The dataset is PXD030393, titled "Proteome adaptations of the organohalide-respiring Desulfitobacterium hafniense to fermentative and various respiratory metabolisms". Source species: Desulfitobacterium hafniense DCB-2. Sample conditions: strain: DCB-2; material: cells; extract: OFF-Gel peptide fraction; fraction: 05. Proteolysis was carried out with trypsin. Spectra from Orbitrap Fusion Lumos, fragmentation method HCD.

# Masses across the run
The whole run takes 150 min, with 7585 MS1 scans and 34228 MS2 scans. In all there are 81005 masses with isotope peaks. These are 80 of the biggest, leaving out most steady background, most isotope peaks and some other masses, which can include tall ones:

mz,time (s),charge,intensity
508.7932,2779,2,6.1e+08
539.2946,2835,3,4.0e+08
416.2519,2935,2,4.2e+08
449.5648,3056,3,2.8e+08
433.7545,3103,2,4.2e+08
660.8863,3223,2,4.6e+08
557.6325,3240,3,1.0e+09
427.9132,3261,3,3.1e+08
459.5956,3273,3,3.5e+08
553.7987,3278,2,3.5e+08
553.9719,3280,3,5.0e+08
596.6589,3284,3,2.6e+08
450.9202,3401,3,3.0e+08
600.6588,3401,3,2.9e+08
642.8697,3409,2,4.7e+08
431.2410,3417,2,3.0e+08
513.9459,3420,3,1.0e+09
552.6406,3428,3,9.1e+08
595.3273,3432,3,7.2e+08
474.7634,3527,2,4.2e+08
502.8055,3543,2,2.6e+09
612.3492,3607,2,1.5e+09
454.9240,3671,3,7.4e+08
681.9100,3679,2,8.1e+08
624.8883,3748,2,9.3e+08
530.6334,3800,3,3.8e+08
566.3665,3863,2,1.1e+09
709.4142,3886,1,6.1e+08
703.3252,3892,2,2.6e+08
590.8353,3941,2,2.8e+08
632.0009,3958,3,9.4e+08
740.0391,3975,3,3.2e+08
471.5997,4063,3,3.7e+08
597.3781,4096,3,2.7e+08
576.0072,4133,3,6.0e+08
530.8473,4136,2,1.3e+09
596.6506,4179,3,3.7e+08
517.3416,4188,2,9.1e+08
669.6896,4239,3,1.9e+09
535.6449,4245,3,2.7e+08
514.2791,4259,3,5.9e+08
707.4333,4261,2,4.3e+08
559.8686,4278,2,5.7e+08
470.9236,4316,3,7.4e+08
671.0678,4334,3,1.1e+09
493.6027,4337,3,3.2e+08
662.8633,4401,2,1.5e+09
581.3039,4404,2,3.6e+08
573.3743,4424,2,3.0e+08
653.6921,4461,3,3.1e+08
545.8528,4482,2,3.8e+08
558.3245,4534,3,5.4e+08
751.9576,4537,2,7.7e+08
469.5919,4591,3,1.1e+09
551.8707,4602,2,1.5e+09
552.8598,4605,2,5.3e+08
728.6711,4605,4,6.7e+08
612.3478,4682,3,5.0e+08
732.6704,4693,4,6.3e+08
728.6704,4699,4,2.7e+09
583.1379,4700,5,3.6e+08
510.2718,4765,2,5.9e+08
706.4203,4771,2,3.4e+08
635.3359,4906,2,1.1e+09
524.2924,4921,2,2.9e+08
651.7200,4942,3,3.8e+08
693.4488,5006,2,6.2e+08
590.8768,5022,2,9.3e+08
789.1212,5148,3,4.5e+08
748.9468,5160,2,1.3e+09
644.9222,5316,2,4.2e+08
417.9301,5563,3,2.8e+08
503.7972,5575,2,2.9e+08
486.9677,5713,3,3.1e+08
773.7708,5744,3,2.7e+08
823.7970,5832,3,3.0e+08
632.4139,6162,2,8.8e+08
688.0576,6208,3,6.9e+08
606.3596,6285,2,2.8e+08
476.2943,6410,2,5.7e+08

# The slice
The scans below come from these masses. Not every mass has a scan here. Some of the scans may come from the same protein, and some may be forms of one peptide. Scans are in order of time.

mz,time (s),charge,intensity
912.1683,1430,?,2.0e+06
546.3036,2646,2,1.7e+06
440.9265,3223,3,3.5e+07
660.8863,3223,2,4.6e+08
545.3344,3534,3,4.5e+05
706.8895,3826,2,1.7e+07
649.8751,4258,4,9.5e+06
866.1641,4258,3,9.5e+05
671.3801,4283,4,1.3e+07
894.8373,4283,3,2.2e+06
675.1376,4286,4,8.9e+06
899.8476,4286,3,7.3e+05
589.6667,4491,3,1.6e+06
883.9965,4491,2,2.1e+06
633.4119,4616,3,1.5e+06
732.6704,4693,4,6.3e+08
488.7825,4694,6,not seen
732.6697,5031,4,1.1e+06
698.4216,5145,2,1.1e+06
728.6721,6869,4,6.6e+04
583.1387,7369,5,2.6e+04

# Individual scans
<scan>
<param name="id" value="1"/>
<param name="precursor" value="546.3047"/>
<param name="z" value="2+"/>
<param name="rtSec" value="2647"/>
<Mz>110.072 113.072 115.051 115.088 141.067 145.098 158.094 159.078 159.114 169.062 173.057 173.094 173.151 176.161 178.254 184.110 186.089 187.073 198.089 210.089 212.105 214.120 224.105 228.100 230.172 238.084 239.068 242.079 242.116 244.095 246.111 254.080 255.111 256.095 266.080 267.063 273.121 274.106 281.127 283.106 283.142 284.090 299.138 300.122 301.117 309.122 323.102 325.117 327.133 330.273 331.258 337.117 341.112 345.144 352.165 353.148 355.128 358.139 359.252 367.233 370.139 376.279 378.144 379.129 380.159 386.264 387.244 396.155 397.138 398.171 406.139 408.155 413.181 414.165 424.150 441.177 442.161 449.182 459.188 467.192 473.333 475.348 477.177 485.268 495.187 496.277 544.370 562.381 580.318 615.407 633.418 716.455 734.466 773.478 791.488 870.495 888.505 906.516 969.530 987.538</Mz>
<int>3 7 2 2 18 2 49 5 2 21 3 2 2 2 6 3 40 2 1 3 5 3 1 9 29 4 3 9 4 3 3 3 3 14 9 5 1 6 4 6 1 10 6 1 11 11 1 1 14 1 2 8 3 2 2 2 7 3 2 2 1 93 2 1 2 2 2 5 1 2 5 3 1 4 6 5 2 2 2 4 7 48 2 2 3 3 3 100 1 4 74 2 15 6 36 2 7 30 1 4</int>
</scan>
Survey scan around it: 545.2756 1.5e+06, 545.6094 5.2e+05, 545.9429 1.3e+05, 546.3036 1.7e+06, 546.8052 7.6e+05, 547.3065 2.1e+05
Interpretation: NADGTASVK(tmt)
Confidence: 0.99
Lower-ranked matches: none
Marked peaks: 562.381 is y3 | 376.279 is y1 | 633.418 is y4 | 158.094 is a2 | 475.348 is y2 | 186.089 is b2 | 791.488 is y6 | 906.516 is y7 | 230.172 is tag ion | 169.062 is b2-NH3 | 141.067 is internal-GT-H2O | 734.466 is y5 | 256.095 is internal-DGT-H2O | 301.117 is b3 | 284.090 is b3-NH3 | 888.505 is y7-H2O | 773.478 is y6-H2O | 283.106 is b3-H2O | 274.106 is internal-DGT | 159.078 is internal-GT | 441.177 is b5-H2O | 615.407 is y4-H2O | 358.139 is b4 | 244.095 is internal-ADG | 341.112 is b4-NH3 | 544.370 is y3-H2O | 173.057 is internal-DG | 442.161 is b5-NH3 | 145.098 is internal-TA-CO | 345.144 is internal-ADGT | 187.073 is internal-AD | 459.188 is b5 | 359.252 is y1-NH3 | 387.244 is y6-H2O^2 | 173.094 is internal-TA | 716.455 is y5-H2O | 273.121 is a3

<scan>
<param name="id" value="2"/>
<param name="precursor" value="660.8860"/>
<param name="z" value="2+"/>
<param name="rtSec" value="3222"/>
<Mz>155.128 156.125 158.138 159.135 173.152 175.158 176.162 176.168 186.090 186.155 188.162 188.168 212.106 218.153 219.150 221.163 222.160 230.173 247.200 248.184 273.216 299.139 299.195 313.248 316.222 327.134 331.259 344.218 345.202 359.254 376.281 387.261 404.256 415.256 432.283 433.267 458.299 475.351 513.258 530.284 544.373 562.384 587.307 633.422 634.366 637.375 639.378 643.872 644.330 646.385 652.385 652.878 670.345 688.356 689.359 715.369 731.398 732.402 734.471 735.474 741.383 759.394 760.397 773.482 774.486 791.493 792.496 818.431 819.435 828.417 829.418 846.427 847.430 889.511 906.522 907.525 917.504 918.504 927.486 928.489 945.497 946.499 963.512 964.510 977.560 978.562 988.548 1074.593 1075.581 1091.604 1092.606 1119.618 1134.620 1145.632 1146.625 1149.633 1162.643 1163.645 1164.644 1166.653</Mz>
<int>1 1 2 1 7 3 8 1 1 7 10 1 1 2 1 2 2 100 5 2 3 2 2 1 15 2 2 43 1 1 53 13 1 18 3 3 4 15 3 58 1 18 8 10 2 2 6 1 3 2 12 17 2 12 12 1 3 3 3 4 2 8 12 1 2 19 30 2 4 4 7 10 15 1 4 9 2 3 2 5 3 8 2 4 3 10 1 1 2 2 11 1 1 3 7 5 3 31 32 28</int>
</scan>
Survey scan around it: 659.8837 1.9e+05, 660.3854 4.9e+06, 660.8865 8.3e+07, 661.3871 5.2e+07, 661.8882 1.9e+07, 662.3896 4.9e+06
Relative to scan 1, this peptide measures about 229.16 Da heavier. Recurring here: that scan's y1, y2, y3, y4, y5, y6 and y7. Moved by the same mass: scan 1's b2 to 415.256, b3 to 530.284, b4 to 587.307, b5 to 688.356.
Interpretation: (tmt)-NADGTASVK(tmt)
Confidence: 0.99
Lower-ranked matches: none
Marked peaks: 230.173 is tag ion | 530.284 is b3 | 376.281 is y1 | 344.218 is b1 | 791.493 is y6 | 562.384 is y3 | 415.256 is b2 | 316.222 is a1 | 475.351 is y2 | 387.261 is a2 | 688.356 is b5 | 633.422 is y4 | 846.427 is b7 | 759.394 is b6 | 587.307 is b4 | 828.417 is b7-H2O | 906.522 is y7 | 977.560 is y8 | 734.471 is y5 | 945.497 is b8 | 731.398 is a6 | 513.258 is b3-NH3 | 818.431 is a7 | 917.504 is a8 | 927.486 is b8-H2O | 670.345 is b5-H2O | 741.383 is b6-H2O | 773.482 is y6-H2O | 359.254 is y1-NH3 | 544.373 is y3-H2O

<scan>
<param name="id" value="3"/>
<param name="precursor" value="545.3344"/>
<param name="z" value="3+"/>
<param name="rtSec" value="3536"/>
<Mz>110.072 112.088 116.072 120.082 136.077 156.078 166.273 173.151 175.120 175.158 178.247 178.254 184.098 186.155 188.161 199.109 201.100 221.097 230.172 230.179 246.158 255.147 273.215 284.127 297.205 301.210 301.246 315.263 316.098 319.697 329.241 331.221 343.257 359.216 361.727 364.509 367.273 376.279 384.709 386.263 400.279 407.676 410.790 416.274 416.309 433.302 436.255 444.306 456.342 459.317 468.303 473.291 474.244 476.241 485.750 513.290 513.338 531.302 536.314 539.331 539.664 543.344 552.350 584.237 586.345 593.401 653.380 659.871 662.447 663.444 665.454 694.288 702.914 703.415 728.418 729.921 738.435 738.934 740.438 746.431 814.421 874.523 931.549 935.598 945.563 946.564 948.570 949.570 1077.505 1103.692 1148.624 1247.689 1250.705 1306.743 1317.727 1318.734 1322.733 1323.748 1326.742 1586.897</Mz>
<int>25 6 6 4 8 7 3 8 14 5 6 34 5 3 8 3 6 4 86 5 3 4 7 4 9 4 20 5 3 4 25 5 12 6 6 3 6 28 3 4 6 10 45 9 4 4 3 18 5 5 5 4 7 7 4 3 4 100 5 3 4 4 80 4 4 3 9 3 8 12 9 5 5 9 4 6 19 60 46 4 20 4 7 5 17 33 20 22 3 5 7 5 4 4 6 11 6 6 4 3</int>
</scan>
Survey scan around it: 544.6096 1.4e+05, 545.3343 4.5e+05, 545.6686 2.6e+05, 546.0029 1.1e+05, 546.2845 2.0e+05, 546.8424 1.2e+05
Interpretation: (tmt)-VSDPADSK(tmt)K(tmt)
Confidence: 0.99
Lower-ranked matches: none
Marked peaks: 531.302 is b3 | 230.172 is tag ion | 552.350 is y6^2 | 410.790 is y3^2 | 376.279 is y1 | 329.241 is b1 | 301.246 is a1 | 814.421 is b6 | 416.274 is b2 | 653.380 is y8^2 | 367.273 is y2^2 | 935.598 is y4 | 1103.692 is y6 | 468.303 is y4^2 | 539.664 is precursor-H2O^3 iso1 | 543.344 is y6-H2O^2 | 728.418 is internal-PADSK(tmt) | 284.127 is internal-DPA | 539.331 is precursor-H2O^3 | 513.290 is b3-H2O

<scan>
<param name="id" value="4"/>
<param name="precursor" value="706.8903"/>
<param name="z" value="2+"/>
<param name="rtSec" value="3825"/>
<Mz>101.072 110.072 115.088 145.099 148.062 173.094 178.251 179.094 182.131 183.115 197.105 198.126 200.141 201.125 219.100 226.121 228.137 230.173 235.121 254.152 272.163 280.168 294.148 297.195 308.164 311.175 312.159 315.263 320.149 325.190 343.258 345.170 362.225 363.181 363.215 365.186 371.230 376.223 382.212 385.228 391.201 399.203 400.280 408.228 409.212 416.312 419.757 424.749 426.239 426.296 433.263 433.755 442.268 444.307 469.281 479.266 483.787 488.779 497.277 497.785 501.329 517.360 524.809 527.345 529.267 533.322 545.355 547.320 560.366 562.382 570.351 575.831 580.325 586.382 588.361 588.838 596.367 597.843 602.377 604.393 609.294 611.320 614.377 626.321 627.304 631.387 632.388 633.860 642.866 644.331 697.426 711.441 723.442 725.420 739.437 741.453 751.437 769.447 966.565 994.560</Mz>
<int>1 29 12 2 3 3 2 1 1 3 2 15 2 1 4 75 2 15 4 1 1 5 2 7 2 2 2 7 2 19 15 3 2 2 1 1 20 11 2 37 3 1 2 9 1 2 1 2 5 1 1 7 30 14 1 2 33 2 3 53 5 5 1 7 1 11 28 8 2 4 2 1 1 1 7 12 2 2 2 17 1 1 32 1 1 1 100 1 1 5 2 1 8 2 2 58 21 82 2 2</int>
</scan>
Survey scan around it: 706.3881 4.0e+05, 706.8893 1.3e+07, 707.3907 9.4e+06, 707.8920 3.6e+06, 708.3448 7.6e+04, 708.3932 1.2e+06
Interpretation: (tmt)-LTTSHPQVTAE
Confidence: 0.99
Lower-ranked matches: none
Marked peaks: 632.388 is b4 | 769.447 is b5 | 226.121 is internal-PQ | 741.453 is a5 | 497.785 is b7^2 | 385.228 is b5^2 | 614.377 is b4-H2O | 110.072 is immonium H | 545.355 is b3 | 751.437 is b5-H2O | 325.190 is internal-PQV | 604.393 is a4 | 343.258 is b1 | 230.173 is tag ion | 198.126 is internal-PQ-CO | 444.307 is b2 | 588.838 is b9-H2O^2 | 376.223 is b5-H2O^2 | 547.320 is b8^2 | 433.755 is b6^2 | 527.345 is b3-H2O | 315.263 is a1 | 426.239 is internal-PQVT | 644.331 is y6 | 517.360 is a3 | 219.100 is y2 | 235.121 is internal-HP | 173.094 is internal-TA | 391.201 is y7^2 | 148.062 is y1 | 183.115 is internal-VT-H2O | 497.277 is internal-PQVTA | 145.099 is internal-TA-CO | 200.141 is internal-QV-CO | 994.560 is b7 | 966.565 is a7 | 416.312 is a2 | 320.149 is y3 | 228.137 is internal-QV | 424.749 is b6-H2O^2 | 488.779 is b7-H2O^2 | 597.843 is b9^2 | 363.181 is internal-HPQ | 254.152 is internal-VTA-H2O | 627.304 is y6-NH3 | 201.125 is internal-VT | 101.072 is immonium Q | 272.163 is internal-VTA | 529.267 is y5-H2O | 426.296 is b2-H2O | 626.321 is y6-H2O

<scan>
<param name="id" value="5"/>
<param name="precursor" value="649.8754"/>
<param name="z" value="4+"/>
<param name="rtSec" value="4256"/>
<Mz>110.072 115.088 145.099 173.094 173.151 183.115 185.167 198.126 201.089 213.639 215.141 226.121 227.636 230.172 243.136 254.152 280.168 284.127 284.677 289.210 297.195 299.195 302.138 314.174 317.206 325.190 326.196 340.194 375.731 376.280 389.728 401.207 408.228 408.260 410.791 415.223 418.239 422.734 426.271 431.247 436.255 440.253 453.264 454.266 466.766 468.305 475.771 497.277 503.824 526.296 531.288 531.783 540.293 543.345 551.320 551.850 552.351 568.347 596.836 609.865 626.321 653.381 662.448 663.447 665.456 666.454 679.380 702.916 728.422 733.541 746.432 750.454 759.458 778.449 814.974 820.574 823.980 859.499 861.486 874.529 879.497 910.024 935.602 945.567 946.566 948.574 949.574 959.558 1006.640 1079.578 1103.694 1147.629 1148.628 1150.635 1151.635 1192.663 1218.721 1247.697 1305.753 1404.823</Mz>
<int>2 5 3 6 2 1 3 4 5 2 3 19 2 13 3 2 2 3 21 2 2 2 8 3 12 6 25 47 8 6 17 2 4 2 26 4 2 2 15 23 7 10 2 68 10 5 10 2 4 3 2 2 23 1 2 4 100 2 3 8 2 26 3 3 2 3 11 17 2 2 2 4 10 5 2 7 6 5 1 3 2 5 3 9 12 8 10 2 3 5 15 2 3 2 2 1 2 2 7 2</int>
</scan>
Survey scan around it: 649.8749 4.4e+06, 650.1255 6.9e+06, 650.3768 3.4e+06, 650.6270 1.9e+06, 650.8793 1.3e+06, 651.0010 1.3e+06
Against scan 3, this peptide measures about 962.49 Da heavier. Recurring here: scan 3's y1, y3^2, y4, y4^2, y6, y6^2 and y8^2.
Interpretation: (tmt)-SHPQVTAELVSDPADSK(tmt)K(tmt)
Confidence: 0.99
Lower-ranked matches: none
Marked peaks: 552.351 is y6^2 | 454.266 is b2 | 340.194 is b4^2 | 653.381 is y8^2 | 410.791 is y3^2 | 431.247 is b6-H2O^2 | 540.293 is b8^2 | 226.121 is internal-PQ | 702.916 is y9^2 | 389.728 is b5^2 | 1103.694 is y6 | 426.271 is a2 | 230.172 is tag ion | 317.206 is b1 | 679.380 is b4 | 440.253 is b6^2 | 475.771 is b7^2 | 466.766 is b7-H2O^2 | 759.458 is y10^2 | 609.865 is y7^2 | 302.138 is internal-TAE | 820.574 is y3 | 1305.753 is y8 | 436.255 is b2-H2O | 173.094 is internal-TA | 823.980 is y11^2 | 376.280 is y1 | 325.190 is internal-PQV | 1079.578 is b8 | 778.449 is b5 | 468.305 is y4^2 | 201.089 is internal-AE | 910.024 is y13^2 | 859.499 is y12^2 | 503.824 is y5^2 | 198.126 is internal-PQ-CO | 750.454 is y10-H2O^2 | 415.223 is internal-TAEL | 314.174 is internal-AEL | 215.141 is internal-EL-CO | 596.836 is b9^2 | 935.602 is y4 | 243.136 is internal-EL | 284.127 is internal-DPA | 145.099 is internal-TA-CO | 1006.640 is y5 | 1218.721 is y7 | 879.497 is b6 | 531.783 is b8-NH3^2 | 401.207 is internal-VTAE | 1404.823 is y9 | 626.321 is internal-PQVTAE | 227.636 is b2^2 | 814.974 is y11-H2O^2 | 551.320 is b3 | 497.277 is internal-PQVTA | 733.541 is y2 | 959.558 is y14^2 | 728.422 is internal-PADSK(tmt) | 110.072 is immonium H | 289.210 is a1 | 531.288 is b8-H2O^2 | 861.486 is b6-H2O | 543.345 is y6-H2O^2 | 1192.663 is b9

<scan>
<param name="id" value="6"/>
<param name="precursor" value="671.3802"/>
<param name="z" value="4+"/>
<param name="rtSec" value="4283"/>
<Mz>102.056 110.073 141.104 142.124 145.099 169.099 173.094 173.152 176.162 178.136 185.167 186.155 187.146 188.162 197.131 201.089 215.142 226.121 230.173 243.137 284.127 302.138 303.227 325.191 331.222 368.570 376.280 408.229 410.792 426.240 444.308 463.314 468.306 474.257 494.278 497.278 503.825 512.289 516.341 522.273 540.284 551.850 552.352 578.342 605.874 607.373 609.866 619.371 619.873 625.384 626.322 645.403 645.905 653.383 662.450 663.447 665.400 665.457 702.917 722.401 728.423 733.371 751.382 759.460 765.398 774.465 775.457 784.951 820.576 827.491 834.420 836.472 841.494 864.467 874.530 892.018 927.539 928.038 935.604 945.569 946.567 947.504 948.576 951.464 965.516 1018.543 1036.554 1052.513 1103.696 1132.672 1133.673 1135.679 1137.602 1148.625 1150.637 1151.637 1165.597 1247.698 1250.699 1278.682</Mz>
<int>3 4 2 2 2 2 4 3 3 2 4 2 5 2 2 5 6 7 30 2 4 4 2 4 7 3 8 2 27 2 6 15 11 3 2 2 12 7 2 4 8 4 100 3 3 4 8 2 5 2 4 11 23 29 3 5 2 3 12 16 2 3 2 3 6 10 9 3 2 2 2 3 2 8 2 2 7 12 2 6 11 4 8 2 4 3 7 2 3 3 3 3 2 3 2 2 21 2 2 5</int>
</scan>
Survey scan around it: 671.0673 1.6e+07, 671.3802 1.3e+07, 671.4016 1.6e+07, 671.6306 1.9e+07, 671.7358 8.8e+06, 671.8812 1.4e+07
Relative to scan 5, the neutral mass is about 86.02 Da heavier. Recurring here: that scan's y4^2, y5^2, y6, y6^2, y7^2, y8^2, y9^2 and y10^2. Moved by the same mass: that scan's b2 to 540.284 (b5 here), b4 to 765.398 (b7 here), b5 to 864.467 (b8 here), b6 to 965.516 (b9 here), b8 to 1165.597 (b11 here).
Interpretation: LTTSHPQVTAELVSDPADSK(tmt)K(tmt)
Confidence: 0.99
Lower-ranked matches: none
Marked peaks: 552.352 is y6^2 | 230.173 is tag ion | 653.383 is y8^2 | 410.792 is y3^2 | 1165.597 is b11 | 702.917 is y9^2 | 503.825 is y5^2 | 468.306 is y4^2 | 609.866 is y7^2 | 376.280 is y1 | 540.284 is b5 | 864.467 is b8 | 1036.554 is b10 | 512.289 is a5 | 226.121 is internal-PQ | 215.142 is b2 | 765.398 is b7 | 1278.682 is b12 | 201.089 is internal-AE | 187.146 is a2 | 522.273 is b5-H2O | 325.191 is internal-PQV | 947.504 is b9-H2O | 110.073 is immonium H | 965.516 is b9 | 173.094 is internal-TA | 626.322 is internal-PQVTAE | 302.138 is internal-TAE | 284.127 is internal-DPA | 368.570 is y6^3 | 836.472 is a8 | 1103.696 is y6 | 474.257 is b9-H2O^2 | 1018.543 is b10-H2O | 759.460 is y10^2 | 102.056 is immonium E | 1137.602 is a11 | 820.576 is y3 | 197.131 is b2-H2O | 145.099 is internal-TA-CO | 169.099 is internal-PA | 141.104 is internal-PA-CO | 243.137 is internal-EL | 497.278 is internal-PQVTA | 426.240 is internal-PQVT | 935.604 is y4 | 728.423 is internal-PADSK(tmt)

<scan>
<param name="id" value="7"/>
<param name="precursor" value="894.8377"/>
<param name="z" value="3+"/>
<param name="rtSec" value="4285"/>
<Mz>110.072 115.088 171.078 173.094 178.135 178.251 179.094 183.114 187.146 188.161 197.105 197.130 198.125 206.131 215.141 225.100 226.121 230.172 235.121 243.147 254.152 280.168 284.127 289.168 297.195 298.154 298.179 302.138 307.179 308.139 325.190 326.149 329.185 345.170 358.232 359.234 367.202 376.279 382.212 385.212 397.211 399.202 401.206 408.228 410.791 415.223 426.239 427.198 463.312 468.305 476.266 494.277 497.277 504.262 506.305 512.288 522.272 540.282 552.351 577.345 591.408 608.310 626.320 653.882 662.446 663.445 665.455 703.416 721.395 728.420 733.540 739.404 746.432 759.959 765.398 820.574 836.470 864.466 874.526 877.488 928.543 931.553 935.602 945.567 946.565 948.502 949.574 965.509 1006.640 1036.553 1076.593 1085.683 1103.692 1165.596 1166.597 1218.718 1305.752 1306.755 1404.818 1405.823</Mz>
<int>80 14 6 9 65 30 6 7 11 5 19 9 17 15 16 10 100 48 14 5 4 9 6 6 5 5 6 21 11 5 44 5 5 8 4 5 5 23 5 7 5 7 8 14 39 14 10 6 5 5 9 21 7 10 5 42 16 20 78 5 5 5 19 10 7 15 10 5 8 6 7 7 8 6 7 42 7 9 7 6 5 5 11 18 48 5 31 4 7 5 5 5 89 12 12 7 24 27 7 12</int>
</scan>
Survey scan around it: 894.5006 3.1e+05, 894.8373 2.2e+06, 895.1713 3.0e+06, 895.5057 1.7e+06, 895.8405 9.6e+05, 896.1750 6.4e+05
The same neutral mass as scan 6, in a different charge state and at about the same time. The peaks in common include scan 6's b11, y1, y3, y3^2, y4, y4^2, y6 and y6^2.
Interpretation: LTTSHPQVTAELVSDPADSK(tmt)K(tmt)
Confidence: 0.99
Lower-ranked matches: none
Marked peaks: 1103.692 is y6 | 110.072 is immonium H | 552.351 is y6^2 | 230.172 is tag ion | 325.190 is internal-PQV | 512.288 is a5 | 820.574 is y3 | 410.791 is y3^2 | 1306.755 is y8 iso1 | 1305.752 is y8 | 376.279 is y1 | 302.138 is internal-TAE | 540.282 is b5 | 626.320 is internal-PQVTAE | 522.272 is b5-H2O | 215.141 is b2 | 415.223 is internal-TAEL | 1166.597 is b11 iso1 | 1165.596 is b11 | 1405.823 is y9 iso1 | 935.602 is y4 | 187.146 is a2 | 426.239 is internal-PQVT | 864.466 is b8 | 197.130 is b2-H2O | 401.206 is internal-VTAE | 385.212 is b4-H2O | 497.277 is internal-PQVTA | 765.398 is b7 | 1218.718 is y7 | 836.470 is a8 | 733.540 is y2 | 1404.818 is y9 | 1006.640 is y5 | 427.198 is internal-TTSH | 728.420 is internal-PADSK(tmt) | 284.127 is internal-DPA | 298.179 is b3-H2O | 468.305 is y4^2 | 1085.683 is y6-H2O | 329.185 is internal-QVT | 1036.553 is b10 | 308.139 is internal-TSH-H2O | 326.149 is internal-TSH | 965.509 is b9

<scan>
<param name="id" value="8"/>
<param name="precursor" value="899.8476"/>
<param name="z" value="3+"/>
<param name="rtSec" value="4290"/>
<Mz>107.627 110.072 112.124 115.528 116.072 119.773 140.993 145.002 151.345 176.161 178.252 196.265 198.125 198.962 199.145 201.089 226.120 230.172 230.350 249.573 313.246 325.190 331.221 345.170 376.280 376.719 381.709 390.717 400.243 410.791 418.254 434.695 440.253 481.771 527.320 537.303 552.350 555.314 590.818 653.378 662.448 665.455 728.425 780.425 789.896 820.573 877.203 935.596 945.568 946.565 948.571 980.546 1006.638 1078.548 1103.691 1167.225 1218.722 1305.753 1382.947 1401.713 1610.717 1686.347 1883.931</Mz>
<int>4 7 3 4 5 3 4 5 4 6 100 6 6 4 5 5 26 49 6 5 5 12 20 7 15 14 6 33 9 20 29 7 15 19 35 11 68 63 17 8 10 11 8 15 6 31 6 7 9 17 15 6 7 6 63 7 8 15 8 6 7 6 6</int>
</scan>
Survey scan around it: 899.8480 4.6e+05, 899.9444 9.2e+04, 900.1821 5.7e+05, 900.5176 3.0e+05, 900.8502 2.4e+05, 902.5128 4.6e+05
Relative to scan 6, this peptide measures about 15.03 Da heavier. Shared peaks include that scan's y1, y3, y3^2, y4, y6, y6^2 and y8^2. Shifted by that mass: that scan's b5 to 555.314 (b3 here), b7 to 780.425 (b5 here), b9 to 980.546 (b7 here).
Interpretation: (tmt)-TSHPQVTAELVSDPADSK(tmt)K(tmt)
Confidence: 0.99
Lower-ranked matches: none
Marked peaks: 552.350 is y6^2 | 1103.691 is y6 | 555.314 is b3 | 230.172 is tag ion | 527.320 is a3 | 390.717 is b5^2 | 820.573 is y3 | 418.254 is b2 | 226.120 is internal-PQ | 410.791 is y3^2 | 331.221 is b1 | 481.771 is b7-H2O^2 | 590.818 is b9^2 | 1305.753 is y8 | 780.425 is b5 | 440.253 is b6^2 | 376.280 is y1 | 325.190 is internal-PQV | 537.303 is b3-H2O | 400.243 is b2-H2O | 728.425 is internal-PADSK(tmt) | 1218.722 is y7 | 653.378 is y8^2 | 1006.638 is y5 | 110.072 is immonium H | 935.596 is y4 | 980.546 is b7 | 198.125 is internal-PQ-CO | 381.709 is b5-H2O^2 | 201.089 is internal-AE

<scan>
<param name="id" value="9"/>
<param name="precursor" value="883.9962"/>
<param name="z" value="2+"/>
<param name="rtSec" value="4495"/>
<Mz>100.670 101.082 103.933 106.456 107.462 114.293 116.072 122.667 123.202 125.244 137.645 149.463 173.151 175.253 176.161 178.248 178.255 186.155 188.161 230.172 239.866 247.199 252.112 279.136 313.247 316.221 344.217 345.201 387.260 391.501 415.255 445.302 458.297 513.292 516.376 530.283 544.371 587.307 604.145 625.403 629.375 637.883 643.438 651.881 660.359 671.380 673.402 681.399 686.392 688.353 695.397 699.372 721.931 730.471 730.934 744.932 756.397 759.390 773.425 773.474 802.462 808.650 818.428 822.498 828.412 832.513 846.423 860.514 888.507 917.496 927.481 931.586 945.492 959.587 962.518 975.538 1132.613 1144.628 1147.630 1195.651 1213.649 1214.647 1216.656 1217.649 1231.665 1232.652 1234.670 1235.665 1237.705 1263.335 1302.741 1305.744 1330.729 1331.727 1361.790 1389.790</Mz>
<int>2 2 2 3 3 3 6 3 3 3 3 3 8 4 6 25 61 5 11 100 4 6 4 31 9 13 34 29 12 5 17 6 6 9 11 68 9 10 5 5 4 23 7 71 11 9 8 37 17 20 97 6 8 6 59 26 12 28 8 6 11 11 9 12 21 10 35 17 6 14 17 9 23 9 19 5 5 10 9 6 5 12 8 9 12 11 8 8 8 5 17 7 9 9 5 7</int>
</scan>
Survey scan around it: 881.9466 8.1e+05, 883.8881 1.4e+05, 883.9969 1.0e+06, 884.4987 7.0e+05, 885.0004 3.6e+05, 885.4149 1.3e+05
Against scan 2, this peptide measures about 446.22 Da heavier. Shared peaks include scan 2's b1, b2, b3, b4, b5, b6, b7 and b8. Moved by the same mass: that scan's y1 to 822.498 (y5 here), y6 to 1237.705 (y10 here).
Interpretation: (tmt)-NADGTASVK(tmt)SVPY
Confidence: 0.99
Lower-ranked matches: none
Marked peaks: 230.172 is tag ion | 695.397 is b10^2 | 651.881 is b9^2 | 530.283 is b3 | 846.423 is b7 | 344.217 is b1 | 279.136 is y2 | 759.390 is b6 | 744.932 is b11^2 | 945.492 is b8 | 828.412 is b7-H2O | 688.353 is b5 | 686.392 is b10-H2O^2 | 927.481 is b8-H2O | 415.255 is b2 | 917.496 is a8 | 316.221 is a1 | 387.260 is a2 | 822.498 is y5 | 660.359 is a5 | 587.307 is b4 | 818.428 is a7 | 544.371 is internal-SVK(tmt) | 1237.705 is y10 | 643.438 is internal-VK(tmt)SV | 1389.790 is b10 | 445.302 is internal-K(tmt)S | 1361.790 is a10

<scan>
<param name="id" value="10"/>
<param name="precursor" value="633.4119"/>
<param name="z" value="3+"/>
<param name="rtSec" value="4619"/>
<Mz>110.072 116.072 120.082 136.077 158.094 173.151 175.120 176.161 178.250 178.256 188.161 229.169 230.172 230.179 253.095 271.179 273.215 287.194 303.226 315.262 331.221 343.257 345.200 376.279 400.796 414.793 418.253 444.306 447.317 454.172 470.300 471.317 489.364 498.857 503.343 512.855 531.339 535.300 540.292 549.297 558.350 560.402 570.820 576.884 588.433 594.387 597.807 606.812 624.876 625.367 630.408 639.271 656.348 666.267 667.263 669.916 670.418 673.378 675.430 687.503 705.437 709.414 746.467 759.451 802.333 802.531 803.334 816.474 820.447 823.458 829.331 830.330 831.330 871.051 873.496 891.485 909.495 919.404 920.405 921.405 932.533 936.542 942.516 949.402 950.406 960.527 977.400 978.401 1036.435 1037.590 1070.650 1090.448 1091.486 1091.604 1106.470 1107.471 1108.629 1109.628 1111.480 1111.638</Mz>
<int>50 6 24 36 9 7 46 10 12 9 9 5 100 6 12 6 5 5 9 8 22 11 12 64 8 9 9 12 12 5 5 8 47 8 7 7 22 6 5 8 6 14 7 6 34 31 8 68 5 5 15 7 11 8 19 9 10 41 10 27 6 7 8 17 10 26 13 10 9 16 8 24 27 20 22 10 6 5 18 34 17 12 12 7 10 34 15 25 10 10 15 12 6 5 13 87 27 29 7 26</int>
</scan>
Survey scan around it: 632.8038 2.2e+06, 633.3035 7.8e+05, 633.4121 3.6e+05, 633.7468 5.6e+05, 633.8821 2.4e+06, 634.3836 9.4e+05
Interpretation: (tmt)-IQK(tmt)PVQADALK(tmt)
Confidence: 0.90
Lower-ranked matches: none
Marked peaks: 230.172 is tag ion | 376.279 is y1 | 489.364 is y2 | 1070.650 is y8 | 560.402 is y3 | 343.257 is b1 | 675.430 is y4 | 670.418 is b8^2 iso1 | 669.916 is b8^2 | 414.793 is b3^2 | 315.262 is a1 | 471.317 is b2 | 746.467 is y5 | 512.855 is b5^2 | 576.884 is b6^2 | 705.437 is b9^2

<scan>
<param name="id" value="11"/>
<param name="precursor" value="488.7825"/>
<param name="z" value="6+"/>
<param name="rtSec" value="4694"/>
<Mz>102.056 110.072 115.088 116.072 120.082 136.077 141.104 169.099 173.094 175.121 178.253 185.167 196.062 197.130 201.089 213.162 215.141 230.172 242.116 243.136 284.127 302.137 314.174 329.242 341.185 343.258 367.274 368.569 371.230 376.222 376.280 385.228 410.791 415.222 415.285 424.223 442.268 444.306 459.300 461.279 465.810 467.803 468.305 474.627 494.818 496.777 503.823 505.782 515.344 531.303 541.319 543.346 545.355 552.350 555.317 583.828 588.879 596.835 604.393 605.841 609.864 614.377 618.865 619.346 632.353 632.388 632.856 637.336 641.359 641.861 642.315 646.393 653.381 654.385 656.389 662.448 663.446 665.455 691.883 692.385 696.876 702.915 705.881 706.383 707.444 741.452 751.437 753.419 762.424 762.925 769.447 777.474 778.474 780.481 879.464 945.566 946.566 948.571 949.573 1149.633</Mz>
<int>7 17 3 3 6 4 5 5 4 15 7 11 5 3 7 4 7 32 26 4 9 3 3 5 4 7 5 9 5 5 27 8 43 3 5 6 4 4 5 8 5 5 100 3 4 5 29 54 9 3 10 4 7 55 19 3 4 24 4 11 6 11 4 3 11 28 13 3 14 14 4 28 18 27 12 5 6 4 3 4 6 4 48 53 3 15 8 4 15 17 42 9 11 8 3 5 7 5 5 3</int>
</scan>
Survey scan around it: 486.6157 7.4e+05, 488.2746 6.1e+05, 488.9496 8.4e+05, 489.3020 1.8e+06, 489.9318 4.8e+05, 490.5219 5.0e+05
Compared with scan 6, the neutral mass is about 245.16 Da heavier. Shared peaks include that scan's y3^2, y4^2, y5^2, y6^2, y6^3, y7^2, y8^2 and y9^2.
Interpretation: (tmt)-LTTSHP(ox)QVTAELVSDPADSK(tmt)K(tmt)
Confidence: 0.75
Lower-ranked matches: none
Marked peaks: 468.305 is y4^2 | 552.350 is y6^2 | 505.782 is b7^2 | 706.383 is b11^2 iso1 | 705.881 is b11^2 | 410.791 is y3^2 | 769.447 is b5 | 230.172 is tag ion | 503.823 is y5^2 | 632.388 is b4 | 376.280 is y1 | 242.116 is internal-P(ox)Q | 596.835 is b9-H2O^2 | 555.317 is b8^2 | 653.381 is y8^2 | 762.925 is b12^2 iso1 | 110.072 is immonium H | 741.452 is a5 | 762.424 is b12^2 | 641.861 is b10^2 iso1 | 641.359 is b10^2 | 632.856 is b10-H2O^2 iso1 | 605.841 is b9^2 | 185.167 is internal-LV-CO | 632.353 is b10-H2O^2 | 614.377 is b4-H2O | 368.569 is y6^3 | 284.127 is internal-DPA | 385.228 is b5^2 | 751.437 is b5-H2O | 201.089 is internal-AE | 545.355 is b3 | 215.141 is internal-EL-CO | 102.056 is immonium E | 343.258 is b1 | 696.876 is b11-H2O^2 | 609.864 is y7^2 | 169.099 is internal-PA | 367.274 is y2^2 | 459.300 is y4-H2O^2 | 141.104 is internal-PA-CO | 496.777 is b7-H2O^2 | 376.222 is b5-H2O^2 | 173.094 is internal-TA | 604.393 is a4 | 543.346 is y6-H2O^2 | 341.185 is internal-P(ox)QV | 753.419 is b12-H2O^2 | 243.136 is internal-EL | 444.306 is b2 | 642.315 is internal-P(ox)QVTAE | 213.162 is internal-LV | 702.915 is y9^2 | 494.818 is y5-H2O^2 | 302.137 is internal-TAE | 415.222 is internal-TAEL | 314.174 is internal-AEL

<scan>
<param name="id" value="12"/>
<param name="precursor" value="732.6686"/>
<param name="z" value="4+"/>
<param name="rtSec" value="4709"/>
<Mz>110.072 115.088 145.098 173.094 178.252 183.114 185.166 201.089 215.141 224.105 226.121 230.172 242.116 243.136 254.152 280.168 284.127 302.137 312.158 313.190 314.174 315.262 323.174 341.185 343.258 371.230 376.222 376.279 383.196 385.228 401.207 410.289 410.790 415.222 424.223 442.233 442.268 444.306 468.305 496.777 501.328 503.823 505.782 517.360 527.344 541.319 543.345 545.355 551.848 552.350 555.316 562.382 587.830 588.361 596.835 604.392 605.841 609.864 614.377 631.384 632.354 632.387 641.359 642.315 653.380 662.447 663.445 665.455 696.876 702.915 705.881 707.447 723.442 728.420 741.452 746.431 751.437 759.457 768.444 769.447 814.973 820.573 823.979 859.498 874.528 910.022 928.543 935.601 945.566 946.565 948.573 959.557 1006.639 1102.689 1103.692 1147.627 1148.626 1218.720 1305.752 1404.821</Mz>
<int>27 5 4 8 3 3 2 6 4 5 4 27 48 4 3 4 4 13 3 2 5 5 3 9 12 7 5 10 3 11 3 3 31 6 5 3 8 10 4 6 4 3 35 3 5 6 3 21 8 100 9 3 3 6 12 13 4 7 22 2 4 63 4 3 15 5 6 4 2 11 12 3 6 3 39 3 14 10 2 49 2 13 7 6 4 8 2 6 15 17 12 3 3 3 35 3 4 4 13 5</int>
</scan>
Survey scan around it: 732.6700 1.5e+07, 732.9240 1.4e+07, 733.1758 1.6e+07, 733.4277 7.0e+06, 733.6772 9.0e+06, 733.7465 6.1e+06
Relative to scan 6, the neutral mass is about 245.15 Da heavier. The peaks in common include scan 6's y4^2, y5^2, y6, y6^2, y7^2, y8^2, y9^2 and y10^2.
Interpretation: (tmt)-LTTSHP(ox)QVTAELVSDPADSK(tmt)K(tmt)
Confidence: 0.75
Lower-ranked matches: none
Marked peaks: 552.350 is y6^2 | 632.387 is b4 | 769.447 is b5 | 242.116 is internal-P(ox)Q | 741.452 is a5 | 1103.692 is y6 | 505.782 is b7^2 | 410.790 is y3^2 | 110.072 is immonium H | 230.172 is tag ion | 614.377 is b4-H2O | 545.355 is b3 | 653.380 is y8^2 | 751.437 is b5-H2O | 1305.752 is y8 | 604.392 is a4 | 820.573 is y3 | 302.137 is internal-TAE | 343.258 is b1 | 705.881 is b11^2 | 596.835 is b9-H2O^2 | 702.915 is y9^2 | 385.228 is b5^2 | 376.279 is y1 | 759.457 is y10^2 | 444.306 is b2 | 341.185 is internal-P(ox)QV | 555.316 is b8^2 | 910.022 is y13^2 | 173.094 is internal-TA | 823.979 is y11^2 | 609.864 is y7^2 | 496.777 is b7-H2O^2 | 201.089 is internal-AE | 859.498 is y12^2 | 415.222 is internal-TAEL | 935.601 is y4 | 527.344 is b3-H2O | 376.222 is b5-H2O^2 | 315.262 is a1 | 1404.821 is y9 | 314.174 is internal-AEL | 632.354 is b10-H2O^2 | 284.127 is internal-DPA | 641.359 is b10^2 | 1218.720 is y7 | 145.098 is internal-TA-CO | 605.841 is b9^2 | 243.136 is internal-EL | 468.305 is y4^2 | 215.141 is internal-EL-CO | 1006.639 is y5 | 401.207 is internal-VTAE | 517.360 is a3 | 728.420 is precursor-NH3^4 | 642.315 is internal-P(ox)QVTAE | 543.345 is y6-H2O^2 | 959.557 is y14^2 | 503.823 is y5^2 | 442.233 is internal-P(ox)QVT | 814.973 is y11-H2O^2 | 696.876 is b11-H2O^2

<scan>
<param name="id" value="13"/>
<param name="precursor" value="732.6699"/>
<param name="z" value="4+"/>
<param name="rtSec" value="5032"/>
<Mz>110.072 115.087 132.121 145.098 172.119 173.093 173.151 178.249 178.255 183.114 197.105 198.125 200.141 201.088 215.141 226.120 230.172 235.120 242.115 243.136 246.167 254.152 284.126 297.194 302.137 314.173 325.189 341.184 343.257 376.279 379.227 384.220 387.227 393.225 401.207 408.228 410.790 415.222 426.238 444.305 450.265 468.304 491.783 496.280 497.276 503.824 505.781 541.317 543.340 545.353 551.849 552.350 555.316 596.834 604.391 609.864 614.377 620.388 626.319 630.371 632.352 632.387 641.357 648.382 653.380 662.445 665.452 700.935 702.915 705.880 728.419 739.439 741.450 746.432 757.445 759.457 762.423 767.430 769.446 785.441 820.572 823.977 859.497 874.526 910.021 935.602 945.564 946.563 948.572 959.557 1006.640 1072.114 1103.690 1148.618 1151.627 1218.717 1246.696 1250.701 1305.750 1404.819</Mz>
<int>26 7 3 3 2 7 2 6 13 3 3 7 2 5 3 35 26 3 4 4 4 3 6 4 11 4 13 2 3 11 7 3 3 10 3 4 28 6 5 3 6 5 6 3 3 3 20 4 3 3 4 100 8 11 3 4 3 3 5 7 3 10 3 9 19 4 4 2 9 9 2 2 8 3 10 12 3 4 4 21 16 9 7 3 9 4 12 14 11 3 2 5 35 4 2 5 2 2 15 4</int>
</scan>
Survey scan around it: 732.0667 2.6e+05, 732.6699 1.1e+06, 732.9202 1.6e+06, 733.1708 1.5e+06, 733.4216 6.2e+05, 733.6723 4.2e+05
Relative to scan 6, the neutral mass is about 245.16 Da heavier. Shared peaks include scan 6's y4^2, y5^2, y6, y6^2, y7^2, y8^2, y9^2 and y10^2. Shifted by that mass: scan 6's b5 to 785.441.
Interpretation: (tmt)-LTTSH(ox)PQVTAELVSDPADSK(tmt)K(tmt)
Confidence: 0.70
Lower-ranked matches: none
Marked peaks: 552.350 is y6^2 | 1103.690 is y6 | 226.120 is internal-PQ | 410.790 is y3^2 | 110.072 is immonium H | 230.172 is tag ion | 785.441 is b5 | 505.781 is b7^2 | 653.380 is y8^2 | 820.572 is y3 | 1305.750 is y8 | 325.189 is internal-PQV | 759.457 is y10^2 | 376.279 is y1 | 596.834 is b9-H2O^2 | 302.137 is internal-TAE | 393.225 is b5^2 | 757.445 is a5 | 632.387 is b4 | 705.880 is b11^2 | 910.021 is y13^2 | 702.915 is y9^2 | 823.977 is y11^2 | 555.316 is b8^2 | 198.125 is internal-PQ-CO | 859.497 is y12^2 | 173.093 is internal-TA | 284.126 is internal-DPA | 415.222 is internal-TAEL | 468.304 is y4^2 | 1218.717 is y7 | 201.088 is internal-AE | 426.238 is internal-PQVT | 1072.114 is y16^2 | 626.319 is internal-PQVTAE | 243.136 is internal-EL | 314.173 is internal-AEL | 767.430 is b5-H2O | 935.602 is y4 | 1404.819 is y9 | 609.864 is y7^2 | 503.824 is y5^2 | 343.257 is b1 | 545.353 is b3 | 497.276 is internal-PQVTA | 444.305 is b2 | 614.377 is b4-H2O | 959.557 is y14^2 | 401.207 is internal-VTAE | 543.340 is y6-H2O^2 | 215.141 is internal-EL-CO | 384.220 is b5-H2O^2 | 762.423 is b12^2 | 641.357 is b10^2 | 632.352 is b10-H2O^2 | 145.098 is internal-TA-CO | 604.391 is a4 | 1006.640 is y5 | 728.419 is precursor-NH3^4

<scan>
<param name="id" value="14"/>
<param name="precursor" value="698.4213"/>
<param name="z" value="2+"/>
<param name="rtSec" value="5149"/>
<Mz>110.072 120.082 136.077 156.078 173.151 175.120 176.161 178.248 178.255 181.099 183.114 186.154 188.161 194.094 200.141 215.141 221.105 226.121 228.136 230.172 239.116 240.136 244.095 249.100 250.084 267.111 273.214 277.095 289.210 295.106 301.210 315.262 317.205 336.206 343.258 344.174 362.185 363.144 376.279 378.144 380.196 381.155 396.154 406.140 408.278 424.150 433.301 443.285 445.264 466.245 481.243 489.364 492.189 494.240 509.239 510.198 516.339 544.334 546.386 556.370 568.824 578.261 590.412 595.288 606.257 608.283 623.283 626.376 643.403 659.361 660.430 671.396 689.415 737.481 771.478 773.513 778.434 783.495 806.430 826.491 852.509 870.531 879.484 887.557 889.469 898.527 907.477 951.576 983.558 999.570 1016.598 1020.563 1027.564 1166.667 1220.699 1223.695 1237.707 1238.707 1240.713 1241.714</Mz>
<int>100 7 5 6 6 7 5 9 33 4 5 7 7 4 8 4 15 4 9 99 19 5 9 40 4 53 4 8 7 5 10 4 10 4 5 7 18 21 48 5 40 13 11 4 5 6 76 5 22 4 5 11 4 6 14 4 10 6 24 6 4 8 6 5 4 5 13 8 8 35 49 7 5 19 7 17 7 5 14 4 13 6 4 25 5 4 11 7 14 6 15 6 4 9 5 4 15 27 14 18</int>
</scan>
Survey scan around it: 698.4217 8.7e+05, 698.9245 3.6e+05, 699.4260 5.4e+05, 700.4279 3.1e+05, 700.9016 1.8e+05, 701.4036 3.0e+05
Interpretation: (tmt)-SQVDFTLK(tmt)
Confidence: 0.99
Lower-ranked matches: none
Marked peaks: 230.172 is tag ion | 376.279 is y1 | 659.361 is b4 | 445.264 is b2 | 737.481 is y4 | 806.430 is b5 | 852.509 is y5 | 907.477 is b6 | 489.364 is y2 | 516.339 is a3 | 317.205 is b1 | 951.576 is y6 | 120.082 is immonium F | 289.210 is a1 | 778.434 is a5 | 590.412 is y3 | 544.334 is b3 | 1020.563 is b7 | 689.415 is precursor-H2O^2 | 889.469 is b6-H2O | 879.484 is a6

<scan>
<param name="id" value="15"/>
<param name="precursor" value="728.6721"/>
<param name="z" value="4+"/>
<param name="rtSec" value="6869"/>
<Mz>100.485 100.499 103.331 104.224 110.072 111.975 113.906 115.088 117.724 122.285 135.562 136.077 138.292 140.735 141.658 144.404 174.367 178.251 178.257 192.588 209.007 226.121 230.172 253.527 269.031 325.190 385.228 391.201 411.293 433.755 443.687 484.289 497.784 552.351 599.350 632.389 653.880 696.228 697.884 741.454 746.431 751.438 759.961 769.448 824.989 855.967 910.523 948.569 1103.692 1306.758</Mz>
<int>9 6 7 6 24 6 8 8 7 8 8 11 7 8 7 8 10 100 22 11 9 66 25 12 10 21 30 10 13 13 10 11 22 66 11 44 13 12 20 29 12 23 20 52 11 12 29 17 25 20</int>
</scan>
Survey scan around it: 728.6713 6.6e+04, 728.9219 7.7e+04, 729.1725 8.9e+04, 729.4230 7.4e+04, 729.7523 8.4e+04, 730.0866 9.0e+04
Compared with scan 6, the neutral mass is about 229.17 Da heavier. Shared peaks include that scan's y6 and y6^2. Shifted by that mass: scan 6's b5 to 769.448.
Interpretation: (tmt)-LTTSHPQVTAELVSDPADSK(tmt)K(tmt)
Confidence: 0.90
Lower-ranked matches: none
Marked peaks: 552.351 is y6^2 | 769.448 is b5 | 632.389 is b4 | 385.228 is b5^2 | 741.454 is a5 | 1103.692 is y6 | 230.172 is tag ion | 110.072 is immonium H | 751.438 is b5-H2O | 497.784 is b7^2 | 325.190 is internal-PQV | 697.884 is b11^2 | 433.755 is b6^2

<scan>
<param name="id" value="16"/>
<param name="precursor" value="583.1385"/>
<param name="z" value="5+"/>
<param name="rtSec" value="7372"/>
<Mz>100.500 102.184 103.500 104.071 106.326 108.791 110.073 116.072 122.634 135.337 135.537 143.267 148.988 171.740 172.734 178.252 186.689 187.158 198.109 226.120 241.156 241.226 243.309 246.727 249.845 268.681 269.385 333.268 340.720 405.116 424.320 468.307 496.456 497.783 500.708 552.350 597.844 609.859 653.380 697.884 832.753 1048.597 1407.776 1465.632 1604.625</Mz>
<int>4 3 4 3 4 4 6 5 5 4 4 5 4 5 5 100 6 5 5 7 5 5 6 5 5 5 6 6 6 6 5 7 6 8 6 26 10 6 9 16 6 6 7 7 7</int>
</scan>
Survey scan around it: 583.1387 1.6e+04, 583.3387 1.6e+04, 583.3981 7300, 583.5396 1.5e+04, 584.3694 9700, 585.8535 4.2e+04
Same neutral mass as scan 15, in a different charge state, but 8 min later. Shared peaks include that scan's b7^2, b11^2 and y6^2.
Interpretation: (tmt)-LTTSHPQVTAELVSDPADSK(tmt)K(tmt)
Confidence: 0.90
Lower-ranked matches: none
Marked peaks: 552.350 is y6^2 | 697.884 is b11^2 | 597.844 is b9^2 | 653.380 is y8^2 | 497.783 is b7^2 | 468.307 is y4^2 | 609.859 is y7^2 | 110.073 is immonium H

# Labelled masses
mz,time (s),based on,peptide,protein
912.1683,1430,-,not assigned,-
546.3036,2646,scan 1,NADGTASVK(tmt),Putative cell wall binding repeat 2-containing protein (B8FWI6)
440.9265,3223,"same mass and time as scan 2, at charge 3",(tmt)-NADGTASVK(tmt),Putative cell wall binding repeat 2-containing protein (B8FWI6)
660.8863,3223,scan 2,(tmt)-NADGTASVK(tmt),Putative cell wall binding repeat 2-containing protein (B8FWI6)
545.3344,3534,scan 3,(tmt)-VSDPADSK(tmt)K(tmt),Putative cell wall binding repeat 2-containing protein (B8FWI6)
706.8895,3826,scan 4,(tmt)-LTTSHPQVTAE,Putative cell wall binding repeat 2-containing protein (B8FWI6)
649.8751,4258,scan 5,(tmt)-SHPQVTAELVSDPADSK(tmt)K(tmt),Putative cell wall binding repeat 2-containing protein (B8FWI6)
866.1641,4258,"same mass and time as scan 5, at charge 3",(tmt)-SHPQVTAELVSDPADSK(tmt)K(tmt),Putative cell wall binding repeat 2-containing protein (B8FWI6)
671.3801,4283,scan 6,LTTSHPQVTAELVSDPADSK(tmt)K(tmt),Putative cell wall binding repeat 2-containing protein (B8FWI6)
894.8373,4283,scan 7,LTTSHPQVTAELVSDPADSK(tmt)K(tmt),Putative cell wall binding repeat 2-containing protein (B8FWI6)
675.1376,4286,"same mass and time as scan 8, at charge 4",(tmt)-TSHPQVTAELVSDPADSK(tmt)K(tmt),Putative cell wall binding repeat 2-containing protein (B8FWI6)
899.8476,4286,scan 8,(tmt)-TSHPQVTAELVSDPADSK(tmt)K(tmt),Putative cell wall binding repeat 2-containing protein (B8FWI6)
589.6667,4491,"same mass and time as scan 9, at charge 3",(tmt)-NADGTASVK(tmt)SVPY,Putative cell wall binding repeat 2-containing protein (B8FWI6)
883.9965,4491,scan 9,(tmt)-NADGTASVK(tmt)SVPY,Putative cell wall binding repeat 2-containing protein (B8FWI6)
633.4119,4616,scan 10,(tmt)-IQK(tmt)PVQADALK(tmt),Putative cell wall binding repeat 2-containing protein (B8FWI6)
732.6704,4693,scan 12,(tmt)-LTTSHP(ox)QVTAELVSDPADSK(tmt)K(tmt) (uncertain),"Putative cell wall binding repeat 2-containing protein (B8FWI6), if the peptide is right"
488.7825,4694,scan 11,(tmt)-LTTSHP(ox)QVTAELVSDPADSK(tmt)K(tmt) (uncertain),"Putative cell wall binding repeat 2-containing protein (B8FWI6), if the peptide is right"
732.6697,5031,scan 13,(tmt)-LTTSH(ox)PQVTAELVSDPADSK(tmt)K(tmt) (uncertain),"Putative cell wall binding repeat 2-containing protein (B8FWI6), if the peptide is right"
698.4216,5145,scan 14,(tmt)-SQVDFTLK(tmt),Putative cell wall binding repeat 2-containing protein (B8FWI6)
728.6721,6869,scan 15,(tmt)-LTTSHPQVTAELVSDPADSK(tmt)K(tmt),Putative cell wall binding repeat 2-containing protein (B8FWI6)
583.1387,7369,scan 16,(tmt)-LTTSHPQVTAELVSDPADSK(tmt)K(tmt),Putative cell wall binding repeat 2-containing protein (B8FWI6)

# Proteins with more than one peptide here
- Scans 1, 2, 3, 4, 5, 6, 7, 8, 9, 10, 14, 15 and 16: 9 peptides of Putative cell wall binding repeat 2-containing protein (Dhaf_4483, B8FWI6). These scans cover residues 564-584, 614-621, 680-692 and 722-732 of its 1135 residues. Scans 11, 12 and 13 may belong here too.